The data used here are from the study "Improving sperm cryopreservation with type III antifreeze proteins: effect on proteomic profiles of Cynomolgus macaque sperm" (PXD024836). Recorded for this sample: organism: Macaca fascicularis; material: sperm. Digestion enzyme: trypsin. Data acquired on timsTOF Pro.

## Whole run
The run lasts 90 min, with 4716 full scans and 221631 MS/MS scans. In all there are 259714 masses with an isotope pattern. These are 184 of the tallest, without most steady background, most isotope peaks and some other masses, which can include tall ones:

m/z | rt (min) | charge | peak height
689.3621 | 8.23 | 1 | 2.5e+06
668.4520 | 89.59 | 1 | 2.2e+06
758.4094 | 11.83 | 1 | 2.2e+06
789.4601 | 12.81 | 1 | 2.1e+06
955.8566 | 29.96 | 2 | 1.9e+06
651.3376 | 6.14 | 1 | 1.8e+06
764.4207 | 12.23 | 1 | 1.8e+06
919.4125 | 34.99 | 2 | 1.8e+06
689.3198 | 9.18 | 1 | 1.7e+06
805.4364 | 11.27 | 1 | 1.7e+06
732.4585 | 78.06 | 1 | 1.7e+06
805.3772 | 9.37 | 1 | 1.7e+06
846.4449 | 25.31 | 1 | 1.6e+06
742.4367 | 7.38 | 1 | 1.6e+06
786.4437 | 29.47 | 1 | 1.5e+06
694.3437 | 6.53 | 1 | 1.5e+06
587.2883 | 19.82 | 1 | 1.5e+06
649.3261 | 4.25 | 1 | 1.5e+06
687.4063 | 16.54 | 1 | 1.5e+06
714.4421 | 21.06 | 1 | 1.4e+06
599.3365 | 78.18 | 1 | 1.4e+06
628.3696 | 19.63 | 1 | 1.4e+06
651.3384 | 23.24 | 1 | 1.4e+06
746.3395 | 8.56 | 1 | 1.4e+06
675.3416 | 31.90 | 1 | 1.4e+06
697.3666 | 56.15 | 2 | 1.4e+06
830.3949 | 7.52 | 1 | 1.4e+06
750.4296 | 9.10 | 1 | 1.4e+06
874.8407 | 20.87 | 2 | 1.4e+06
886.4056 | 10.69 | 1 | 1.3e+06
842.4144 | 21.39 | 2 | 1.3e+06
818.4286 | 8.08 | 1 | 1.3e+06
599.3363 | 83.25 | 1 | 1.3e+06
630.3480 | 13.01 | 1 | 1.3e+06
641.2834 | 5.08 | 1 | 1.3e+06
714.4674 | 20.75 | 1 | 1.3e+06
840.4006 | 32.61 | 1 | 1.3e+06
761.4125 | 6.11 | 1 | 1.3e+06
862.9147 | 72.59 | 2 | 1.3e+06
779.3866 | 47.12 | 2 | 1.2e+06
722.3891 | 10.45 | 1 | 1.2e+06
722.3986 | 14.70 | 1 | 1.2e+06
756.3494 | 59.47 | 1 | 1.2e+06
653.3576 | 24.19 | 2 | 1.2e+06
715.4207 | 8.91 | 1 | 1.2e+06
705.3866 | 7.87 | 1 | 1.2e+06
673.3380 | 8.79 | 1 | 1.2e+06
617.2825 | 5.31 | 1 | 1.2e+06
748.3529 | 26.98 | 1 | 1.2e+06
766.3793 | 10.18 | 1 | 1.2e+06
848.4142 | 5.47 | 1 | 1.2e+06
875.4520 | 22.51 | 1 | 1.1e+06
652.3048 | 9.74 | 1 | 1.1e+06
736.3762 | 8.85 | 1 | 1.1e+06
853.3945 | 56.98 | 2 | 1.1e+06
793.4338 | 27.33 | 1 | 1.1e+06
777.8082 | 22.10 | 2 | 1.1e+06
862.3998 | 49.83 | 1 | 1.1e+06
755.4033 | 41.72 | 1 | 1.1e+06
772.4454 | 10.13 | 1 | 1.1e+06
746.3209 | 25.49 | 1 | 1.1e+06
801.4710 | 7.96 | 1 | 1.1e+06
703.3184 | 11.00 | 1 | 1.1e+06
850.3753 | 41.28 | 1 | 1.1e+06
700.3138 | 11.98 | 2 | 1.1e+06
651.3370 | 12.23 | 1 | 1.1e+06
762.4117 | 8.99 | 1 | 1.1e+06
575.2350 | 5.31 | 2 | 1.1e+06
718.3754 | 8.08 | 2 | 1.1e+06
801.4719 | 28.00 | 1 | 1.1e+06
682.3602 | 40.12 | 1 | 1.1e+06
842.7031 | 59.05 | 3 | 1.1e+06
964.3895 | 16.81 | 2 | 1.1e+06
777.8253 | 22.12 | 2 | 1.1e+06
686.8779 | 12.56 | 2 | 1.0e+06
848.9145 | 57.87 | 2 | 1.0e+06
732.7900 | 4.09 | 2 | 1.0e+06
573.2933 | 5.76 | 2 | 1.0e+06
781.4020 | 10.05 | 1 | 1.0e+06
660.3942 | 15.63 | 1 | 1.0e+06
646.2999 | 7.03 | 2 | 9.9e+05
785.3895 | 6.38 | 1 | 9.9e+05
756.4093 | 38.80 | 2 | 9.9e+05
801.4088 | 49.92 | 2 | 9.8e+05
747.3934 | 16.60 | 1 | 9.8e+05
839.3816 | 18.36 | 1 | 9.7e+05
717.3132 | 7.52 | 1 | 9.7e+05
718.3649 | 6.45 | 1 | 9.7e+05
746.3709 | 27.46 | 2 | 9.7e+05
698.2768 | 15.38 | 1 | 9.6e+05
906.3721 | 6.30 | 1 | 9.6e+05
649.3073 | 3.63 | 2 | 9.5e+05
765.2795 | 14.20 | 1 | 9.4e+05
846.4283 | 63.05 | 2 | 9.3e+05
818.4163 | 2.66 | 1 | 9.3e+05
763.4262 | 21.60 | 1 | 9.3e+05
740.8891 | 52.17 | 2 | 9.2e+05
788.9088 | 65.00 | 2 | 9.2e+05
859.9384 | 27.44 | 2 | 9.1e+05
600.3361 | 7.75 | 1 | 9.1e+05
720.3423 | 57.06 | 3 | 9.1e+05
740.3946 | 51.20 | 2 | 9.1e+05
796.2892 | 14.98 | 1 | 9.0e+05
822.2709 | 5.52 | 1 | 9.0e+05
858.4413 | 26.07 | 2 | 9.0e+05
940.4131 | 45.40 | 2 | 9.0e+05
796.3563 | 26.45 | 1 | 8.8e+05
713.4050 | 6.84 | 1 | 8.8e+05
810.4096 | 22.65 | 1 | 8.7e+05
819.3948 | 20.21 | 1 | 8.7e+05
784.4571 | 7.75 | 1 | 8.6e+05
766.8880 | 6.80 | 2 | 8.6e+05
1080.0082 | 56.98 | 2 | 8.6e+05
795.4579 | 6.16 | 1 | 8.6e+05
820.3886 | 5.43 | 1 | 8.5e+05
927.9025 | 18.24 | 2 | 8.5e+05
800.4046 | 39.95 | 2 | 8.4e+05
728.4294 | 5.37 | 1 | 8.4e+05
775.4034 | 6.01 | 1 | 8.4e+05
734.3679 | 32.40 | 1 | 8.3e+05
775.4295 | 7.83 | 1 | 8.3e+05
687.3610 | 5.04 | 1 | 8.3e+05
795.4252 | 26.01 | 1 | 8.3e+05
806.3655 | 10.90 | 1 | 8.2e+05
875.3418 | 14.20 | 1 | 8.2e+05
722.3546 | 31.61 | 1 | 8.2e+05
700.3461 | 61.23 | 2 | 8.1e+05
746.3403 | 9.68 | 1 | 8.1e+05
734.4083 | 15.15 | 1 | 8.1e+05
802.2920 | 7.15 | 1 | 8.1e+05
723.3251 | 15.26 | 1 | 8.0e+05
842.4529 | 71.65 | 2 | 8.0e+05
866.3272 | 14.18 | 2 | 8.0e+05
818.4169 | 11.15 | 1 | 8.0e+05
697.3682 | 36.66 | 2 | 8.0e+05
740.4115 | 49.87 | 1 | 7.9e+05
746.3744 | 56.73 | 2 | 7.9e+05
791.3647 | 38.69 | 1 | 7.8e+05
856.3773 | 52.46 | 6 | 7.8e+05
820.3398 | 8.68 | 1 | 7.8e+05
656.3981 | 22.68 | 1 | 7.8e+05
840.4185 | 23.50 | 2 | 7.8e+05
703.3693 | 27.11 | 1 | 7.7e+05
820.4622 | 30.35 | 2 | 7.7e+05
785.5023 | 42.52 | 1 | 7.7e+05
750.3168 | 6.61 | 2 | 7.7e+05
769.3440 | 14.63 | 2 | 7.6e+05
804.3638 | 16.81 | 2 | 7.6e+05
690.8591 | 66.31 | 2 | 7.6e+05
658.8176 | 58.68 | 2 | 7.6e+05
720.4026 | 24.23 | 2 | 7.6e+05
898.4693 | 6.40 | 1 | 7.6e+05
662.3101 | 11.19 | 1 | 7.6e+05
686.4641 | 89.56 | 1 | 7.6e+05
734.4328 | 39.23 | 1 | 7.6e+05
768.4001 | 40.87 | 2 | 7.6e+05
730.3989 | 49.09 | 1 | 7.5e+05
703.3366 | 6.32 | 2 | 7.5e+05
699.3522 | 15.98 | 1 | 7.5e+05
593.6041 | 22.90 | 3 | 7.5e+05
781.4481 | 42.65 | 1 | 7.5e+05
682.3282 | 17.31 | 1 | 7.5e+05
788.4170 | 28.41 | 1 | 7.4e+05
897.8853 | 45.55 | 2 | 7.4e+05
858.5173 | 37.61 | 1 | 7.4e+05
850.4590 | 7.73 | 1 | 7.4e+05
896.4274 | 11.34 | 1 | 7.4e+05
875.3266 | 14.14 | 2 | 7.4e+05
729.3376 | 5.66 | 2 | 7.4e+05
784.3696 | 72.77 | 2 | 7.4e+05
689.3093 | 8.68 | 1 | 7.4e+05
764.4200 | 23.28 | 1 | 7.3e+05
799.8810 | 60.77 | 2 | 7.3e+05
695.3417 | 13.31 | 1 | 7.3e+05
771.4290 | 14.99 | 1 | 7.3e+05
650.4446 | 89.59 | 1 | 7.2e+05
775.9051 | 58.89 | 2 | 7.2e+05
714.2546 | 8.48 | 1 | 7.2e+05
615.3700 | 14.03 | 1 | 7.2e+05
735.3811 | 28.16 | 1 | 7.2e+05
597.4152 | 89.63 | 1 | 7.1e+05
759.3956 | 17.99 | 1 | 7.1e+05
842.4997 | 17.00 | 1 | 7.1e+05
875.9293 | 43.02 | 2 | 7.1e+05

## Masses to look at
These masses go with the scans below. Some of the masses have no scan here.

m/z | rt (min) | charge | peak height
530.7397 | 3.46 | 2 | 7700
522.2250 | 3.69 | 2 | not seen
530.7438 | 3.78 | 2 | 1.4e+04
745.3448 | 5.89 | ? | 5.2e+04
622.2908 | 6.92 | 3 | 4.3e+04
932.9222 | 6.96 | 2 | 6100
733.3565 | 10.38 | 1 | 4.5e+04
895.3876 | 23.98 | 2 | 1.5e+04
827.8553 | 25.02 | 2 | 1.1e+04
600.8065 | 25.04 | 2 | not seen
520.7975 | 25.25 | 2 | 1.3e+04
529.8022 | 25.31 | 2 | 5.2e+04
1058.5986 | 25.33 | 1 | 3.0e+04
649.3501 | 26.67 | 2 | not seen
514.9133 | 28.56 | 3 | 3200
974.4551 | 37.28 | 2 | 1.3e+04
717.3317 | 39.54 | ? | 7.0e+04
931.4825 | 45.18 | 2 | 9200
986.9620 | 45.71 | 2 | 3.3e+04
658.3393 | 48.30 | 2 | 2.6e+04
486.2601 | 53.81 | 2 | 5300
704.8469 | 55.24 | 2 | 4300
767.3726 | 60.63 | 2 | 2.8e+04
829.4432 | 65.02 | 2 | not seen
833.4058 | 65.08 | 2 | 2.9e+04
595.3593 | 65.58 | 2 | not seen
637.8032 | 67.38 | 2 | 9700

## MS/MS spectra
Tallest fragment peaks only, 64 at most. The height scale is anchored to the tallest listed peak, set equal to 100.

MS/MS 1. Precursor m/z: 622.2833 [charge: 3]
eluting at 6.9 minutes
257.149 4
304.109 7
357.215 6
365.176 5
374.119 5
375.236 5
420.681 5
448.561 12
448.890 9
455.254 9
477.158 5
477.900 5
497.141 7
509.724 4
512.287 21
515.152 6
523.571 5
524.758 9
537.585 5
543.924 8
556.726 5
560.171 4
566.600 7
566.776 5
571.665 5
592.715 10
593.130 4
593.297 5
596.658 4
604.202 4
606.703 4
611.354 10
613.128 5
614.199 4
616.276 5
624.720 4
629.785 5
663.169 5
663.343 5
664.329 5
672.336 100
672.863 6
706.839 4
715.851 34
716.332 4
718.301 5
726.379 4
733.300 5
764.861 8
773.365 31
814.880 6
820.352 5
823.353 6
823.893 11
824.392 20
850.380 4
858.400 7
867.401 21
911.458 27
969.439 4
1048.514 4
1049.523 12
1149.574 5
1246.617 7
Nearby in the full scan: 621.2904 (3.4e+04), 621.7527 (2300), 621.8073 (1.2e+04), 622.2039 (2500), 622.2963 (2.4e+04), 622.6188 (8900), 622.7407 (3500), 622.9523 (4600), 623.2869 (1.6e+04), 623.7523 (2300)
Interpretation: MSTDSPPTHGQDVHVTR
Match probability: 99%
Ion assignments: 672.336 is y12^2, 715.851 is y13^2, 773.365 is y14^2, 911.458 is y8, 512.287 is y4, 867.401 is y16^2, 824.392 is y15^2 13C, 823.893 is y15^2, 611.354 is y5, 524.758 is y9^2, 858.400 is y16-18^2, 304.109 is int(STD), 1246.617 is y11, 357.215 is y3-18, 814.880 is y15-18^2, 566.776 is y10-17^2, 616.276 is parent-18^3, 726.379 is y6, 706.839 is y13-18^2, 1048.514 is y9

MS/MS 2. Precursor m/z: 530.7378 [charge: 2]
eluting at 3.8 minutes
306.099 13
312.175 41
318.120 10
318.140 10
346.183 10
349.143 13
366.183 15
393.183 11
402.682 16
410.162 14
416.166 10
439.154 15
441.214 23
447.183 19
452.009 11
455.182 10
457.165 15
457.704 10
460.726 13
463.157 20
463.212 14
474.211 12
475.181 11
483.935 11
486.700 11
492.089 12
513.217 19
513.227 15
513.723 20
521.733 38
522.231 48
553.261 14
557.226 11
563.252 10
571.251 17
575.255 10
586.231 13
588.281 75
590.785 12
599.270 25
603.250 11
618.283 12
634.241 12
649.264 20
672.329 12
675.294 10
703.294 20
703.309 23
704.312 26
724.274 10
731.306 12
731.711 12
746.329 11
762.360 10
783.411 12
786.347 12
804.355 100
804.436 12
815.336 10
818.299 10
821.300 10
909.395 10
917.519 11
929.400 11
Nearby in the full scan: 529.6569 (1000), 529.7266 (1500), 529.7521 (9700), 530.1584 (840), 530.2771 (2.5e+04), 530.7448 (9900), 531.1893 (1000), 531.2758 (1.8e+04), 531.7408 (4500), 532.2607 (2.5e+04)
Interpretation: QQTDFEHR
Match probability: 99%
Ion assignments: 804.355 is y6, 588.281 is y4, 522.231 is parent-18^2 13C, 312.175 is y2, 521.733 is parent-18^2, 703.309 is y5, 441.214 is y3, 571.251 is y4-17, 402.682 is y6^2, 786.347 is y6-18, 455.182 is b4-18, 457.704 is y7-18^2

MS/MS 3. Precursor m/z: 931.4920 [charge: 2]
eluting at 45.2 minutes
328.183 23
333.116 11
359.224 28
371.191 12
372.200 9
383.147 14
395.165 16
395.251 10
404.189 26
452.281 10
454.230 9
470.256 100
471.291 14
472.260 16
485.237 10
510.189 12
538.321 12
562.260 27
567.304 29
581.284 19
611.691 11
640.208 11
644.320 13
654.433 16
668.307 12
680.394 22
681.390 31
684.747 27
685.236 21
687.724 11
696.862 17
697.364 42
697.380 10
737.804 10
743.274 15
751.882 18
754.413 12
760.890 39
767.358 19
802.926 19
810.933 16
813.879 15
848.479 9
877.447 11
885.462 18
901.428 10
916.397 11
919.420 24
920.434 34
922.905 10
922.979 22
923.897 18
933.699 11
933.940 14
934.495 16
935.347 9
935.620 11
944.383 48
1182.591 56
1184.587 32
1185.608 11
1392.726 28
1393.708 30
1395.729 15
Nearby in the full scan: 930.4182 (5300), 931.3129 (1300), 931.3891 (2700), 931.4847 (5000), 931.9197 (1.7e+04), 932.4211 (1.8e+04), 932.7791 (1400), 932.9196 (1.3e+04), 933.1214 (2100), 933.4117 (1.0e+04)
Interpretation: IEVQPLPAEGALEEAPAK
Match probability: 90%
Ion assignments: 470.256 is b4, 1182.591 is y12, 760.890 is y15^2, 567.304 is b5, 1392.726 is y14, 922.979 is parent-17^2, 680.394 is b6, 751.882 is y15-18^2, 885.462 is y9, 696.862 is y14^2, 644.320 is y6, 371.191 is int(EGAL), 848.479 is b8

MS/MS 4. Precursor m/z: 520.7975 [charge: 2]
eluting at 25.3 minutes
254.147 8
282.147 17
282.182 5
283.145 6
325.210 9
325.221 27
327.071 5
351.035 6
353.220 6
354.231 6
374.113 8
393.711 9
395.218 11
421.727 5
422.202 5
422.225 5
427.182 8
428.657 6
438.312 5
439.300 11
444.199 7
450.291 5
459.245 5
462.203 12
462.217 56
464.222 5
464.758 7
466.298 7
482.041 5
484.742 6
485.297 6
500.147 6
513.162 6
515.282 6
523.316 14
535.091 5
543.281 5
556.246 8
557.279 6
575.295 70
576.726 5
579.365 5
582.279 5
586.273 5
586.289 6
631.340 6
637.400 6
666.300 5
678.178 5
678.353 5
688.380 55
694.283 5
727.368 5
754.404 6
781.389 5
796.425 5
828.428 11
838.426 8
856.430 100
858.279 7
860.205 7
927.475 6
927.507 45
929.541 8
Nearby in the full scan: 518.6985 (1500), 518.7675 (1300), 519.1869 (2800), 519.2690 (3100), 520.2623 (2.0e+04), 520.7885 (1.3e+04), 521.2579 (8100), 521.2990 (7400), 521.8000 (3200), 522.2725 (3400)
Interpretation: LVS[Dehydrated]ALIGEEK
Match probability: 85%
Ion assignments: 575.295 is y5, 462.217 is y4, 688.380 is y6, 927.507 is y9, 325.221 is a4, 828.428 is y8, 254.147 is int(S[Dehydrated]AL), 444.199 is y4-18, 466.298 is b5, 557.279 is y5-18, 353.220 is b4, 282.182 is b3

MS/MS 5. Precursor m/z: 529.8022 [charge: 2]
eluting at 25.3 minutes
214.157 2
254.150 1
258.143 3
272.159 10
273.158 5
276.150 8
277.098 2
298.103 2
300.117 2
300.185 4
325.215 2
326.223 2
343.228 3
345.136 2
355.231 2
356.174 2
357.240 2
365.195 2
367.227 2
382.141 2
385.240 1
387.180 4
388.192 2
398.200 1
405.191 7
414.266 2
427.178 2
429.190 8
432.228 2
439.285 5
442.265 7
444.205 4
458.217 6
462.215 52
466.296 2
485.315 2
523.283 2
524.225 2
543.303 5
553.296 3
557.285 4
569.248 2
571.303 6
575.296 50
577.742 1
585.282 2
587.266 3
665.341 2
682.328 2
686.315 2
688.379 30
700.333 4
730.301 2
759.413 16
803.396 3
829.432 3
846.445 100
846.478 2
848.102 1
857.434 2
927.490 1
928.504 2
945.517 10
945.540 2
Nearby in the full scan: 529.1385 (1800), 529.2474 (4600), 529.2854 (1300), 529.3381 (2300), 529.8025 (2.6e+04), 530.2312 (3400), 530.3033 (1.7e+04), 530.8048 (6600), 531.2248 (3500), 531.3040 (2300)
Relative to scan 4, the neutral mass is about 18.01 Da heavier. Recurring here: scan 4's y4, y5 and y6. Shifted by that mass: scan 4's b3 to 300.185, y8 to 846.445, y9 to 945.517.
Interpretation: LVSALIGEEK
Match probability: 99%
Ion assignments: 846.445 is y8, 462.215 is y4, 575.296 is y5, 688.379 is y6, 759.413 is y7, 272.159 is int(SAL), 945.517 is y9, 276.150 is y2, 429.190 is int(IGEE), 405.191 is y3, 444.205 is y4-18, 387.180 is y3-18, 300.185 is b3, 557.285 is y5-18, 258.143 is y2-18, 829.432 is y8-17, 466.296 is b5-18, 355.231 is int(ALIG), 927.490 is y9-18, 385.240 is int(SALI)

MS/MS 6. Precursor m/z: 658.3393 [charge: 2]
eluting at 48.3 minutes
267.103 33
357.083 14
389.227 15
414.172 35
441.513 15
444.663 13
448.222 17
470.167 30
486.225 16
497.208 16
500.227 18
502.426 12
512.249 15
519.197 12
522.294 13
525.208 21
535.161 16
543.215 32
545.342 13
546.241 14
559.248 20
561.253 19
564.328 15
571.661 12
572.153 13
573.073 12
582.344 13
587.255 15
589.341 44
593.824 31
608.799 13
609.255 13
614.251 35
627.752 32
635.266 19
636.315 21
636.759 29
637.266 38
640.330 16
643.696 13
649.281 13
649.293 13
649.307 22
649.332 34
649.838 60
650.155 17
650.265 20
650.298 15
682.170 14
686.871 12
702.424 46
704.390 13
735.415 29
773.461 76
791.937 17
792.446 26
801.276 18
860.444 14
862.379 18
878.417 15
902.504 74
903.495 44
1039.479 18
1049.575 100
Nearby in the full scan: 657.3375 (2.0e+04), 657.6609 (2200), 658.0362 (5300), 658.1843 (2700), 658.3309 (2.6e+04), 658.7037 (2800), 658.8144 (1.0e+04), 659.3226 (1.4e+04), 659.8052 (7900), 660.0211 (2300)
Interpretation: EHFEAIMAVLR
Match probability: 99%
Ion assignments: 1049.575 is y9, 773.461 is y7, 902.504 is y8, 702.424 is y6, 589.341 is y5, 414.172 is b3, 614.251 is b5, 649.332 is parent-18^2, 267.103 is b2, 543.215 is b4, 593.824 is y10^2, 525.208 is b4-18

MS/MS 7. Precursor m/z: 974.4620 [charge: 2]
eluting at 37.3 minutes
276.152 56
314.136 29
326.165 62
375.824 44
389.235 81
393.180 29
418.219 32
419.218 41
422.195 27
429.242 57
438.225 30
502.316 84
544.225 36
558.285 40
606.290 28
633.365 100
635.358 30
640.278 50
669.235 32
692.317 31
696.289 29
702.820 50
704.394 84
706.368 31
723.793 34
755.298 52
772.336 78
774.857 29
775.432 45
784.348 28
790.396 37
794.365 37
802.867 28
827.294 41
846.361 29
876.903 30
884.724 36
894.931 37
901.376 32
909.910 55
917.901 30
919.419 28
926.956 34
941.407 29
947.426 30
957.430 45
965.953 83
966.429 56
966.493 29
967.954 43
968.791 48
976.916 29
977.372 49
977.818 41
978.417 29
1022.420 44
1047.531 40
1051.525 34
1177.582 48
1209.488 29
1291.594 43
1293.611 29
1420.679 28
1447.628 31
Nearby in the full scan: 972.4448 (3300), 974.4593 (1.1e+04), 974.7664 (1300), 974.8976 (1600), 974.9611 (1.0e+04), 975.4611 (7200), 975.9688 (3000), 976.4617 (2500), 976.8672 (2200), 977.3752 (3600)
Interpretation: LTEGQQDEASNAAMLLEK
Match probability: 99%
Ion assignments: 633.365 is y5, 704.394 is y6, 502.316 is y4, 965.953 is parent-17^2, 389.235 is y3, 772.336 is b7, 326.165 is b3-18, 276.152 is y2, 755.298 is b7-17, 640.278 is b6-17, 775.432 is y7, 1291.594 is y12, 1047.531 is y10, 794.365 is y15-17^2, 901.376 is b8, 917.901 is y17^2, 802.867 is y15^2

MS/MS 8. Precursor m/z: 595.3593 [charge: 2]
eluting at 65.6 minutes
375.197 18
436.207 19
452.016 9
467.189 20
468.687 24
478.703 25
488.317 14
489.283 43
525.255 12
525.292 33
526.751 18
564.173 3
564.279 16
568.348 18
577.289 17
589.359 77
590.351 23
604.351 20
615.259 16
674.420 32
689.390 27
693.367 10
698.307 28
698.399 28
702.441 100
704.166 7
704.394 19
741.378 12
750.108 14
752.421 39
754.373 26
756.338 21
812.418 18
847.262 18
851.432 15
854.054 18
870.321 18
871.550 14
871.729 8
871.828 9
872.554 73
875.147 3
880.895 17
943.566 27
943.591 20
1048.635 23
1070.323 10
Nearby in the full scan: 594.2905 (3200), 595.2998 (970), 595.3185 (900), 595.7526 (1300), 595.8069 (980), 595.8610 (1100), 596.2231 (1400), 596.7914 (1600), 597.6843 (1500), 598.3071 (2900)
Interpretation: VFAGILTTVLR
Match probability: 99%
Ion assignments: 702.441 is y6, 589.359 is y5, 872.554 is y8, 943.591 is y9, 375.197 is b4, 488.317 is y4

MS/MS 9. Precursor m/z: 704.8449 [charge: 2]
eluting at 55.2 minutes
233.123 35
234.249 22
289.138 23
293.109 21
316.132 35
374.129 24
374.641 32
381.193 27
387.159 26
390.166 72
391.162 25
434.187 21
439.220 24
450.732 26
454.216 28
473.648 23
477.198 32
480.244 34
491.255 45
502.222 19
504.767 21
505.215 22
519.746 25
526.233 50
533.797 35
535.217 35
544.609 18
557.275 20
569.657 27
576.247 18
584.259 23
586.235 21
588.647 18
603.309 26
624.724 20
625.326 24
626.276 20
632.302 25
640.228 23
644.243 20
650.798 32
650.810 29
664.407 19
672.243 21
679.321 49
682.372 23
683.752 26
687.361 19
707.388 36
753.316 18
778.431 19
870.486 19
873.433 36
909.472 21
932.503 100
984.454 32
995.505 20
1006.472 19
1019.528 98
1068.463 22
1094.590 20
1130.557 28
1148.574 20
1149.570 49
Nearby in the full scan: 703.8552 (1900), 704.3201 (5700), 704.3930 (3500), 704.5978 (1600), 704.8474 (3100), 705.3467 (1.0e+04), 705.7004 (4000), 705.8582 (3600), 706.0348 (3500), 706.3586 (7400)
Interpretation: PYESGPLEEFLK
Match probability: 45%
Ion assignments: 932.503 is y8, 1019.528 is y9, 390.166 is b3, 233.123 is a2, 477.198 is b4, 1130.557 is y10-18, 1148.574 is y10, 778.431 is y6

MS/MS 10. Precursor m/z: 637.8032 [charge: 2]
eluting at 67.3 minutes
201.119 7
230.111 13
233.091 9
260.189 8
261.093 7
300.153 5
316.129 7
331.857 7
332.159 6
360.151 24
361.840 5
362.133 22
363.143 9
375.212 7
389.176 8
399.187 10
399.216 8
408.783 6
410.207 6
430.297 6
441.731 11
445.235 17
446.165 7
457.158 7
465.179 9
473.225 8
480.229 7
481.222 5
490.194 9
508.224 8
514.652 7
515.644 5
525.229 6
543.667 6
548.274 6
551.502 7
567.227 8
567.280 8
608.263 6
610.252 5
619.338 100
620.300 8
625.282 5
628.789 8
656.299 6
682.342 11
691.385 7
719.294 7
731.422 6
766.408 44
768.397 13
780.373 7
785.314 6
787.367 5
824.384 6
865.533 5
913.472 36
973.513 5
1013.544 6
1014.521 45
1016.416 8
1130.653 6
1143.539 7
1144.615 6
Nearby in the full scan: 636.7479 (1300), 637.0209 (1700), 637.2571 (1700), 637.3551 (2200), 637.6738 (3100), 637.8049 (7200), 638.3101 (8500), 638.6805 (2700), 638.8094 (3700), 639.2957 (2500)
Interpretation: METFFPDFIK
Match probability: 85%
Ion assignments: 619.338 is y5, 1014.521 is y8, 766.408 is y6, 913.472 is y7, 360.151 is int(FPD), 362.133 is b3, 233.091 is a2, 628.789 is parent-18^2, 525.229 is int(ETFF)

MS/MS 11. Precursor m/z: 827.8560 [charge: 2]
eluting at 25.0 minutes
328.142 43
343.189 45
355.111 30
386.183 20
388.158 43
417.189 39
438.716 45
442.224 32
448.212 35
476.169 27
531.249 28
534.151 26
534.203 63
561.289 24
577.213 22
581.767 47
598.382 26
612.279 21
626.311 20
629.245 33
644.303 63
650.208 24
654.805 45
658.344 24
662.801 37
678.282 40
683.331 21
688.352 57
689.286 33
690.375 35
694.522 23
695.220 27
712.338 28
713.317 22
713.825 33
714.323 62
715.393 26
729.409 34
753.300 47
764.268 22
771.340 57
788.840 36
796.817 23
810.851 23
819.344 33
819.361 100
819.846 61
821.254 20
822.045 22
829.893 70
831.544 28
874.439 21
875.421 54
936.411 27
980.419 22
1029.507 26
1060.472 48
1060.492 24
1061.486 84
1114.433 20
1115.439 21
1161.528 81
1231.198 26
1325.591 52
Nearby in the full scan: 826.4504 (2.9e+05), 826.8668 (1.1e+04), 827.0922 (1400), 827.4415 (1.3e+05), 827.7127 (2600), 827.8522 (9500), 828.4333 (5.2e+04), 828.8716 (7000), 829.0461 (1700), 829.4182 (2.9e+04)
Interpretation: NDTYTGEWFTHQR
Match probability: 99%
Ion assignments: 819.361 is parent-17^2, 1161.528 is y9, 688.352 is y5, 662.801 is y10^2, 713.825 is y11^2 13C, 476.169 is b4-18, 1060.492 is y8, 577.213 is b5-18, 764.268 is b7-17, 713.317 is y11^2, 1115.439 is b9 13C, 874.439 is y6, 1114.433 is b9

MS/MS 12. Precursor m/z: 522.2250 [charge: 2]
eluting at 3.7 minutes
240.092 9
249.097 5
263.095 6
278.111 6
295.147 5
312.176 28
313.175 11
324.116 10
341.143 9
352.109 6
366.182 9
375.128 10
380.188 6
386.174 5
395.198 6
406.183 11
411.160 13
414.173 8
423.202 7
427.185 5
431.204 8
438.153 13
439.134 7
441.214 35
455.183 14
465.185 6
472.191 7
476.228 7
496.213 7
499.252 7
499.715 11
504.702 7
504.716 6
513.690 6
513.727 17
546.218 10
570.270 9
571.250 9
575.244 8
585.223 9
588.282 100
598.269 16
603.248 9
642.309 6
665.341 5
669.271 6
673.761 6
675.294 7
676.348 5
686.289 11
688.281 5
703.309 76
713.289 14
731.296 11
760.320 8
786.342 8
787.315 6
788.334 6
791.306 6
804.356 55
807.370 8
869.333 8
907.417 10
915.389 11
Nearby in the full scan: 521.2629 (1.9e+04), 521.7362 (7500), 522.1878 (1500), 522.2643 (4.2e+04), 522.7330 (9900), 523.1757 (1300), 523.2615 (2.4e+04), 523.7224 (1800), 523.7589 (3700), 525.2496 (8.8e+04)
Against scan 2, this peptide measures about 17.03 Da lighter. Shared peaks include scan 2's y2, y3, y4, y5 and y6.
Interpretation: [Gln->pyro-Glu]-QQTDFEHR
Match probability: 99%
Ion assignments: 588.282 is y4, 703.309 is y5, 804.356 is y6, 441.214 is y3, 312.176 is y2, 438.153 is b4-18, 915.389 is y7-17, 686.289 is y5-17, 324.116 is b3-17, 571.250 is y4-17, 240.092 is b2, 341.143 is b3, 570.270 is y4-18, 585.223 is b5-18, 414.173 is int(FEH), 786.342 is y6-18, 869.333 is b7, 423.202 is y3-18, 295.147 is y2-17

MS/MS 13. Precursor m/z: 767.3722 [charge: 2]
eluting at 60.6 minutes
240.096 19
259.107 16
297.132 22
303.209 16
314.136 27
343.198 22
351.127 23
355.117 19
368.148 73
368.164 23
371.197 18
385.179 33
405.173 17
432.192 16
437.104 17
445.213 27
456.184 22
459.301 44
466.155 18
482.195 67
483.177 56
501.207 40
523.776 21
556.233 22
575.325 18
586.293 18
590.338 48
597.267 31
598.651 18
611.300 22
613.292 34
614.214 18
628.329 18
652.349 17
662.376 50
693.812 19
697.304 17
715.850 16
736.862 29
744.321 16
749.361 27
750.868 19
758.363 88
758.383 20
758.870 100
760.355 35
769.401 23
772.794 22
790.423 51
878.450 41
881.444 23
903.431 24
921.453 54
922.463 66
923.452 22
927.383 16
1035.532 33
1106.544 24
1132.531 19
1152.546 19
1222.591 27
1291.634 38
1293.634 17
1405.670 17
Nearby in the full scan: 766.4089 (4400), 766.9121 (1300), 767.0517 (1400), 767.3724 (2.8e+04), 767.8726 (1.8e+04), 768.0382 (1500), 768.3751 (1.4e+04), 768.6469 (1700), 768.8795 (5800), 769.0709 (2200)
Interpretation: QNAADIMEAMLK[Carbamyl]R
Match probability: 90%
Ion assignments: 758.870 is parent-17^2, 758.363 is parent-18^2, 368.148 is b4-17, 482.195 is b5-18, 483.177 is b5-17, 921.453 is y7, 790.423 is y6, 590.338 is y4, 459.301 is y3, 1291.634 is y11, 613.292 is b6, 385.179 is b4, 903.431 is y7-18, 1132.531 is y9-17, 1405.670 is y12, 927.383 is b9-17, 744.321 is b7

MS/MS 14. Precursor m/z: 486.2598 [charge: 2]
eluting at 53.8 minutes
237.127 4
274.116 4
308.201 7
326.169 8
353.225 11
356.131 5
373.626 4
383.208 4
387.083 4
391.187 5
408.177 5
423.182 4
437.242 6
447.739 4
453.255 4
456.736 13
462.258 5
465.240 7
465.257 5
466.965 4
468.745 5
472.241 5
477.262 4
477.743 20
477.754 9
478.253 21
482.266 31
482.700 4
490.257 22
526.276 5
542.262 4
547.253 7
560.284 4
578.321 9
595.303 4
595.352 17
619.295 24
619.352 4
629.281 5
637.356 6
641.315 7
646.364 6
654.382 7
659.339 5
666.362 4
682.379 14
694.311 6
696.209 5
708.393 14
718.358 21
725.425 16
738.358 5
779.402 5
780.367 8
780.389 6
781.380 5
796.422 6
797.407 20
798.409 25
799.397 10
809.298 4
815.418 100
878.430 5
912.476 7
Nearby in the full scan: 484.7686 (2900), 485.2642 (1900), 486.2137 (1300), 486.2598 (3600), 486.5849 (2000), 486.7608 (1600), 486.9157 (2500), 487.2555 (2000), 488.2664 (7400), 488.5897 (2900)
Interpretation: RPVELSDR
Match probability: 99%
Ion assignments: 815.418 is y7, 482.266 is b4, 619.295 is y5, 490.257 is y4, 718.358 is y6, 797.407 is b7, 595.352 is b5, 682.379 is b6, 353.225 is b3, 578.321 is b5-17, 477.754 is parent-17^2, 326.169 is int(PVE), 465.240 is b4-17, 654.382 is a6, 472.241 is y4-18, 779.402 is b7-18

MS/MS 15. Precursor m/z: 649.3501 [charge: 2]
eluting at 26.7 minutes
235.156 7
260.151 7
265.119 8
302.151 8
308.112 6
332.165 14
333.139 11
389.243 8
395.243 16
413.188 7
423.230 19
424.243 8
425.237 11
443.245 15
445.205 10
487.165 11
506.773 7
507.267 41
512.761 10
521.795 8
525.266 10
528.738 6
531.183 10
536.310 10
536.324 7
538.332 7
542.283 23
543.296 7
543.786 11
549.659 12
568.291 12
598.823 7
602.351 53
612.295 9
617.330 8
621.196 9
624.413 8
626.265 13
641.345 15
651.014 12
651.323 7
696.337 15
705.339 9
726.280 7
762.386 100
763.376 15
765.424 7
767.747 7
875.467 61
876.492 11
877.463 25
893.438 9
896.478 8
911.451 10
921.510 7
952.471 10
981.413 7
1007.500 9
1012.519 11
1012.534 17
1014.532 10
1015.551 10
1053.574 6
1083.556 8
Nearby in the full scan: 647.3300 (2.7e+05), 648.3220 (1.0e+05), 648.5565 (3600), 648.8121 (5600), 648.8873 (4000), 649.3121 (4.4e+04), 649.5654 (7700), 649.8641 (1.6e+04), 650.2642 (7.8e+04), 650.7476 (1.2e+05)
Interpretation: TLAHIC[Carbamidomethyl]GGTLVR
Match probability: 99%
Ion assignments: 762.386 is y7, 875.467 is y8, 602.351 is y6, 542.283 is y10^2, 423.230 is b4, 1012.534 is y9, 696.337 is b6, 911.451 is b9, 512.761 is b10^2, 893.438 is b9-18, 1083.556 is y10, 506.773 is y9^2, 598.823 is y11^2, 536.324 is b5

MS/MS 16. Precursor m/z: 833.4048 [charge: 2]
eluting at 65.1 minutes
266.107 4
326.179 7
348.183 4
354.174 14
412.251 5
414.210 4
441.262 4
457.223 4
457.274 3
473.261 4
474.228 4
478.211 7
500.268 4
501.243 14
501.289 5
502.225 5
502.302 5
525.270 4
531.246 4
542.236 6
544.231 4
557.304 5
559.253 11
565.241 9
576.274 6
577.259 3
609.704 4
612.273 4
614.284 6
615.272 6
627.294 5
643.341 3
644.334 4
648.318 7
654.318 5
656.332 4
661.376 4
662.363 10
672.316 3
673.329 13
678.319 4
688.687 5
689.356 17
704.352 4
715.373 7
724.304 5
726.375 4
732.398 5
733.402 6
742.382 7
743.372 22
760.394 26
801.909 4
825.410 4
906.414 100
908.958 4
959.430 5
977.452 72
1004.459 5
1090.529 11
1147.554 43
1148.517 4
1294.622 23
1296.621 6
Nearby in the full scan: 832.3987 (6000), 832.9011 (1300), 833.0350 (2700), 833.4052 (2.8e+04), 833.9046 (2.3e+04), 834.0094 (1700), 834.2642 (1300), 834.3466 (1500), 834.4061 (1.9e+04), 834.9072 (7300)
Interpretation: GNSIFGLAPMLSDTDK
Match probability: 99%
Ion assignments: 906.414 is y8, 977.452 is y9, 1147.554 is y11, 760.394 is b8, 1294.622 is y12, 743.372 is b8-17, 689.356 is b7, 354.174 is b4-18, 501.243 is b5-18, 1090.529 is y10, 559.253 is b6-17, 565.241 is y5, 742.382 is b8-18, 478.211 is y4, 576.274 is b6, 732.398 is a8, 502.225 is b5-17, 959.430 is y9-18, 678.319 is y6, 704.352 is y13^2

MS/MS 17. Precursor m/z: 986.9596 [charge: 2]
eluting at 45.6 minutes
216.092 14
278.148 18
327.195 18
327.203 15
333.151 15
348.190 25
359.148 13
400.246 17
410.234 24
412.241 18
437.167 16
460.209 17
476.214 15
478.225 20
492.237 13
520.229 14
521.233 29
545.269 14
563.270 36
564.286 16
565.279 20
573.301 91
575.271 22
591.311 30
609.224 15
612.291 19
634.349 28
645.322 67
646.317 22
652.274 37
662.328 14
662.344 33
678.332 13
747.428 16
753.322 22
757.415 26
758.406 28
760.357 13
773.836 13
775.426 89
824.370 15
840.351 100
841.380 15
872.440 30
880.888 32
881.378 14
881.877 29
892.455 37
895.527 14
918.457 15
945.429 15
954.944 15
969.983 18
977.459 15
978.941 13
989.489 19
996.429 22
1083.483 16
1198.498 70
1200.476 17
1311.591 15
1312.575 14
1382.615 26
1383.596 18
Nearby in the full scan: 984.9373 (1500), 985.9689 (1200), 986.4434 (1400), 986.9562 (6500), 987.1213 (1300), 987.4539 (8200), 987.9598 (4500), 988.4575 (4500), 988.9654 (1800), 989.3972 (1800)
Interpretation: LVNTYALDSGVSTMNEMK
Match probability: 99%
Ion assignments: 840.351 is y7, 573.301 is b5-18, 775.426 is b7, 1198.498 is y11, 645.322 is b6-17, 652.274 is y5, 662.344 is b6, 880.888 is y16^2, 591.311 is b5, 872.440 is b8-18, 521.233 is y4, 634.349 is a6, 758.406 is b7-17, 1382.615 is y13, 757.415 is b7-18, 348.190 is int(YAL), 410.234 is b4-18, 753.322 is y6, 996.429 is y9, 478.225 is int(VNTY), 278.148 is y2, 1083.483 is y10, 1311.591 is y12, 327.203 is b3

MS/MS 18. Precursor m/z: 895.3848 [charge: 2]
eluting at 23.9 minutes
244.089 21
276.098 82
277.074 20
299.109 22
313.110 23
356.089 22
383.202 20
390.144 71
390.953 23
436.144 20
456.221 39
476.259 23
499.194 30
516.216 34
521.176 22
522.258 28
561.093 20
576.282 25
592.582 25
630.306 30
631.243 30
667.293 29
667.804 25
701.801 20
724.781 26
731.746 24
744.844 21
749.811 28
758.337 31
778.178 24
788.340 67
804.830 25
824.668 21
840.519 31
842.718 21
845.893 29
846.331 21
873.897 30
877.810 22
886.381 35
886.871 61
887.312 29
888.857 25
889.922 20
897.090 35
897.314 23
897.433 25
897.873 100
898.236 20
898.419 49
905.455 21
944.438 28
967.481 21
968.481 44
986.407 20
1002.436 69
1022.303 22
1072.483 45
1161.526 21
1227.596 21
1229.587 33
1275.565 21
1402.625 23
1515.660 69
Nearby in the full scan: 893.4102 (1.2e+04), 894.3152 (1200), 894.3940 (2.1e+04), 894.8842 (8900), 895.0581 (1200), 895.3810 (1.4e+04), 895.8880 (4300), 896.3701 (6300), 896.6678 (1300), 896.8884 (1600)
Interpretation: C[Carbamidomethyl]NLQDSQRPGLMNPC[Carbamidomethyl]
Match probability: 99%
Ion assignments: 276.098 is y2, 390.144 is y3, 1002.436 is b8, 1515.660 is y13, 788.340 is y7, 886.871 is parent-17^2, 1072.483 is y9, 456.221 is int(LMNP), 886.381 is parent-18^2, 516.216 is b4, 758.337 is y13^2, 499.194 is b4-17, 631.243 is b5, 944.438 is y8, 1402.625 is y12, 521.176 is y4, 846.331 is b7, 701.801 is y12^2

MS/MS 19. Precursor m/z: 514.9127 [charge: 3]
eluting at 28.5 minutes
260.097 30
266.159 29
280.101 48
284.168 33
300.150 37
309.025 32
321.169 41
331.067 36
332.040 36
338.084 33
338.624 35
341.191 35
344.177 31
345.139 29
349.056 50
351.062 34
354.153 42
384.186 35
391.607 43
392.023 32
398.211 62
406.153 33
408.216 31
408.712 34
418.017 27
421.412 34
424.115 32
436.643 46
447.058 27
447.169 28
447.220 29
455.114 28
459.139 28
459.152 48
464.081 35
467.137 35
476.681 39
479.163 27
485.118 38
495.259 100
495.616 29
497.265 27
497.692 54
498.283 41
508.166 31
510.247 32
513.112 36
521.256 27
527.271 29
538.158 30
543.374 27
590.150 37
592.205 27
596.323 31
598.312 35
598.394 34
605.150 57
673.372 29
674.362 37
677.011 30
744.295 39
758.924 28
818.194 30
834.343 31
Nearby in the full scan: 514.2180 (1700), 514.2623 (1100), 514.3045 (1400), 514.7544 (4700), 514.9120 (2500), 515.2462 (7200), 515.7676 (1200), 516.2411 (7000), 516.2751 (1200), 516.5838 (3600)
Interpretation: LGEEFEEITPGGHK
Match probability: 90%
Ion assignments: 495.259 is y5, 398.211 is y4, 300.150 is b3, 341.191 is y3, 284.168 is y2, 596.323 is y6, 834.343 is b7, 266.159 is y2-18

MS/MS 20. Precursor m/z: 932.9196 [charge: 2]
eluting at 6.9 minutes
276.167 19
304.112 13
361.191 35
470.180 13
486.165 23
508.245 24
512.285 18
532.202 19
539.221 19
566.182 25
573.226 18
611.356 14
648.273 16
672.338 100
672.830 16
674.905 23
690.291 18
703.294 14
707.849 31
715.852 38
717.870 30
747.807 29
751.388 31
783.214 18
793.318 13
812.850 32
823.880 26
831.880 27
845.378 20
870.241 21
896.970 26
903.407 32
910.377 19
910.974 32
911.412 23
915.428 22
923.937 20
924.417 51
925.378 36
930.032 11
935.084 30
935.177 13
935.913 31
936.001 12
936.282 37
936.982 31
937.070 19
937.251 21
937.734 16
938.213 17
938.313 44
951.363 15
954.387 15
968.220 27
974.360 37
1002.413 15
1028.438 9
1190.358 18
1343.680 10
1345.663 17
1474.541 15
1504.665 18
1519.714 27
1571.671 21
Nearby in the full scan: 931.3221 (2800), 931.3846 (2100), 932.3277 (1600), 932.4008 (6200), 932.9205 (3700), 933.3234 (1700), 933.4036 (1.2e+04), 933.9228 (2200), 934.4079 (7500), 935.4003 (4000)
Same neutral mass as scan 1, in a different charge state and at about the same time. Shared peaks include that scan's y4, y5, y12^2 and y13^2.
Interpretation: MSTDSPPTHGQDVHVTR
Match probability: 90%
Ion assignments: 672.338 is y12^2, 924.417 is parent-17^2, 715.852 is y13^2, 1571.671 is b15-18, 276.167 is y2, 512.285 is y4, 954.387 is b9, 611.356 is y5

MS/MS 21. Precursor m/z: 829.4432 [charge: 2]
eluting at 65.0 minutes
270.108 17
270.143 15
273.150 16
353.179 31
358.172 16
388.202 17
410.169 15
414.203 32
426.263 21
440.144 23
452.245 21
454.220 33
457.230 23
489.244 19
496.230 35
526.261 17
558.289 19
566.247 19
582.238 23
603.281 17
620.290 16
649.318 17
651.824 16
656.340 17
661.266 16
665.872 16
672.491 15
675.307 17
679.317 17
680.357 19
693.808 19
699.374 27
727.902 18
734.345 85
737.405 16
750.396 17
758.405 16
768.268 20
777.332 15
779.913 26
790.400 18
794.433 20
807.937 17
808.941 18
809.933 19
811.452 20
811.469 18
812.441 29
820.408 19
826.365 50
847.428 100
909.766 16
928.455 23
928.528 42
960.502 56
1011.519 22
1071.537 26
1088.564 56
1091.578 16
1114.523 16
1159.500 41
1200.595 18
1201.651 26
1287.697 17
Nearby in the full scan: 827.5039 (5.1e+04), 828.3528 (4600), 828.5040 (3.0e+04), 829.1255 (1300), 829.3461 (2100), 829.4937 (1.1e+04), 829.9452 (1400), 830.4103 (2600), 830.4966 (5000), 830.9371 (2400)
Interpretation: VADK[Carbamyl]IQLINNMLDK
Match probability: 40%
Ion assignments: 847.428 is y7, 734.345 is y6, 960.502 is y8, 1088.564 is y9, 779.913 is y13^2, 1201.651 is y10, 1071.537 is y9-17, 457.230 is b4, 794.433 is b7-17, 811.469 is b7, 603.281 is y5-17, 358.172 is int(ADK[Carbamyl])

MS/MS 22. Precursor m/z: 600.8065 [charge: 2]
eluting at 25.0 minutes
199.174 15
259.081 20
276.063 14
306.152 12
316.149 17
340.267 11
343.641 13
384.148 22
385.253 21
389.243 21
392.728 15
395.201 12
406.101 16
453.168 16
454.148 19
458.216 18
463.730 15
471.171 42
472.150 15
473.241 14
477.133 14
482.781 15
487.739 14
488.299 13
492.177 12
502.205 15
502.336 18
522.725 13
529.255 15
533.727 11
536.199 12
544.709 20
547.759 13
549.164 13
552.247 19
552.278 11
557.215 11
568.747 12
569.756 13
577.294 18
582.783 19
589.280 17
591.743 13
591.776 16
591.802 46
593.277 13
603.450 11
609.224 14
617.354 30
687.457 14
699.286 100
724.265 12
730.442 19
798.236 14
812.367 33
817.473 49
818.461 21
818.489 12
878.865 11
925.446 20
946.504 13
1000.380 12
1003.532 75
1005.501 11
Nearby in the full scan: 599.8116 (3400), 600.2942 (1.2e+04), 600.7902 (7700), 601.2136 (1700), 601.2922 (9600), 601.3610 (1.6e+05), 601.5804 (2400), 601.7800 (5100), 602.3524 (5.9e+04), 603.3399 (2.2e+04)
Interpretation: QS[Dehydrated]GESIDIITR
Match probability: 90%
Ion assignments: 699.286 is b7, 1003.532 is y9, 817.473 is y7, 591.802 is parent-18^2, 471.171 is b5, 812.367 is b8, 617.354 is y5, 384.148 is b4, 389.243 is y3, 925.446 is b9, 454.148 is b5-17, 730.442 is y6, 502.336 is y4, 316.149 is int(SID), 453.168 is b5-18, 946.504 is y8

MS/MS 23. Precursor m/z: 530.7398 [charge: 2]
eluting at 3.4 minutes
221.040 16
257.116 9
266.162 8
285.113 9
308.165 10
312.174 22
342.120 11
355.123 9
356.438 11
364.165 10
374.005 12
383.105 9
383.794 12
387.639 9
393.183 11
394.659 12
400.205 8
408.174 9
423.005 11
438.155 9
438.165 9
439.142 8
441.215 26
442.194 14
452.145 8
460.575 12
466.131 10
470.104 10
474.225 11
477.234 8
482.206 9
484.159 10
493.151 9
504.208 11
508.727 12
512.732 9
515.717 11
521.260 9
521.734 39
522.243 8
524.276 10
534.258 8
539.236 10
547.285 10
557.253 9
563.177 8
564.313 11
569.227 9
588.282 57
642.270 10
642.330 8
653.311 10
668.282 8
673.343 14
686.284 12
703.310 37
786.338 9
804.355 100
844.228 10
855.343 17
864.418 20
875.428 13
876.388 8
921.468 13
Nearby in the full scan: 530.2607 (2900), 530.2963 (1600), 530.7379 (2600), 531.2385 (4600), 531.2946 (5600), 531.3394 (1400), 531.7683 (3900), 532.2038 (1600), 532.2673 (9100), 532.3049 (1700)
The same precursor as scan 2 and at about the same time. Shared peaks include scan 2's y2, y3, y4, y5 and y6.
Interpretation: QQTDFEHR
Match probability: 99%
Ion assignments: 804.355 is y6, 588.282 is y4, 521.734 is parent-18^2, 703.310 is y5, 441.215 is y3, 312.174 is y2, 686.284 is y5-17, 786.338 is y6-18

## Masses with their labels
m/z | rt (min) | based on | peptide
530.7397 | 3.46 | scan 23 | QQTDFEHR
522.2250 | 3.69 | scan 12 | [Gln->pyro-Glu]-QQTDFEHR
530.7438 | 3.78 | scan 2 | QQTDFEHR
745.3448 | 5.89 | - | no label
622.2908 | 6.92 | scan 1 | MSTDSPPTHGQDVHVTR
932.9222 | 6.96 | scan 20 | MSTDSPPTHGQDVHVTR
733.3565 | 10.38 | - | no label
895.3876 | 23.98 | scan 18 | C[Carbamidomethyl]NLQDSQRPGLMNPC[Carbamidomethyl]
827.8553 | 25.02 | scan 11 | NDTYTGEWFTHQR
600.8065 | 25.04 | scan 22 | QS[Dehydrated]GESIDIITR
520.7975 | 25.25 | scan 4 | LVS[Dehydrated]ALIGEEK
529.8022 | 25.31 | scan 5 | LVSALIGEEK
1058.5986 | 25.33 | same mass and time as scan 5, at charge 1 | LVSALIGEEK
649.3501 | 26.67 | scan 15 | TLAHIC[Carbamidomethyl]GGTLVR
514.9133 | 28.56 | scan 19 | LGEEFEEITPGGHK
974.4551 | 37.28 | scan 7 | LTEGQQDEASNAAMLLEK
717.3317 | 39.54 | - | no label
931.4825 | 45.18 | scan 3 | IEVQPLPAEGALEEAPAK
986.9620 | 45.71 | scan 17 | LVNTYALDSGVSTMNEMK
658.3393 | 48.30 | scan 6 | EHFEAIMAVLR
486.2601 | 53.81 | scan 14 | RPVELSDR
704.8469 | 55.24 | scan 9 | PYESGPLEEFLK (only a guess)
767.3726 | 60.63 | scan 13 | QNAADIMEAMLK[Carbamyl]R
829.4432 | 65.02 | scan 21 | VADK[Carbamyl]IQLINNMLDK (only a guess)
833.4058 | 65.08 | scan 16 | GNSIFGLAPMLSDTDK
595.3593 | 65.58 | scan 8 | VFAGILTTVLR
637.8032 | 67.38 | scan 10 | METFFPDFIK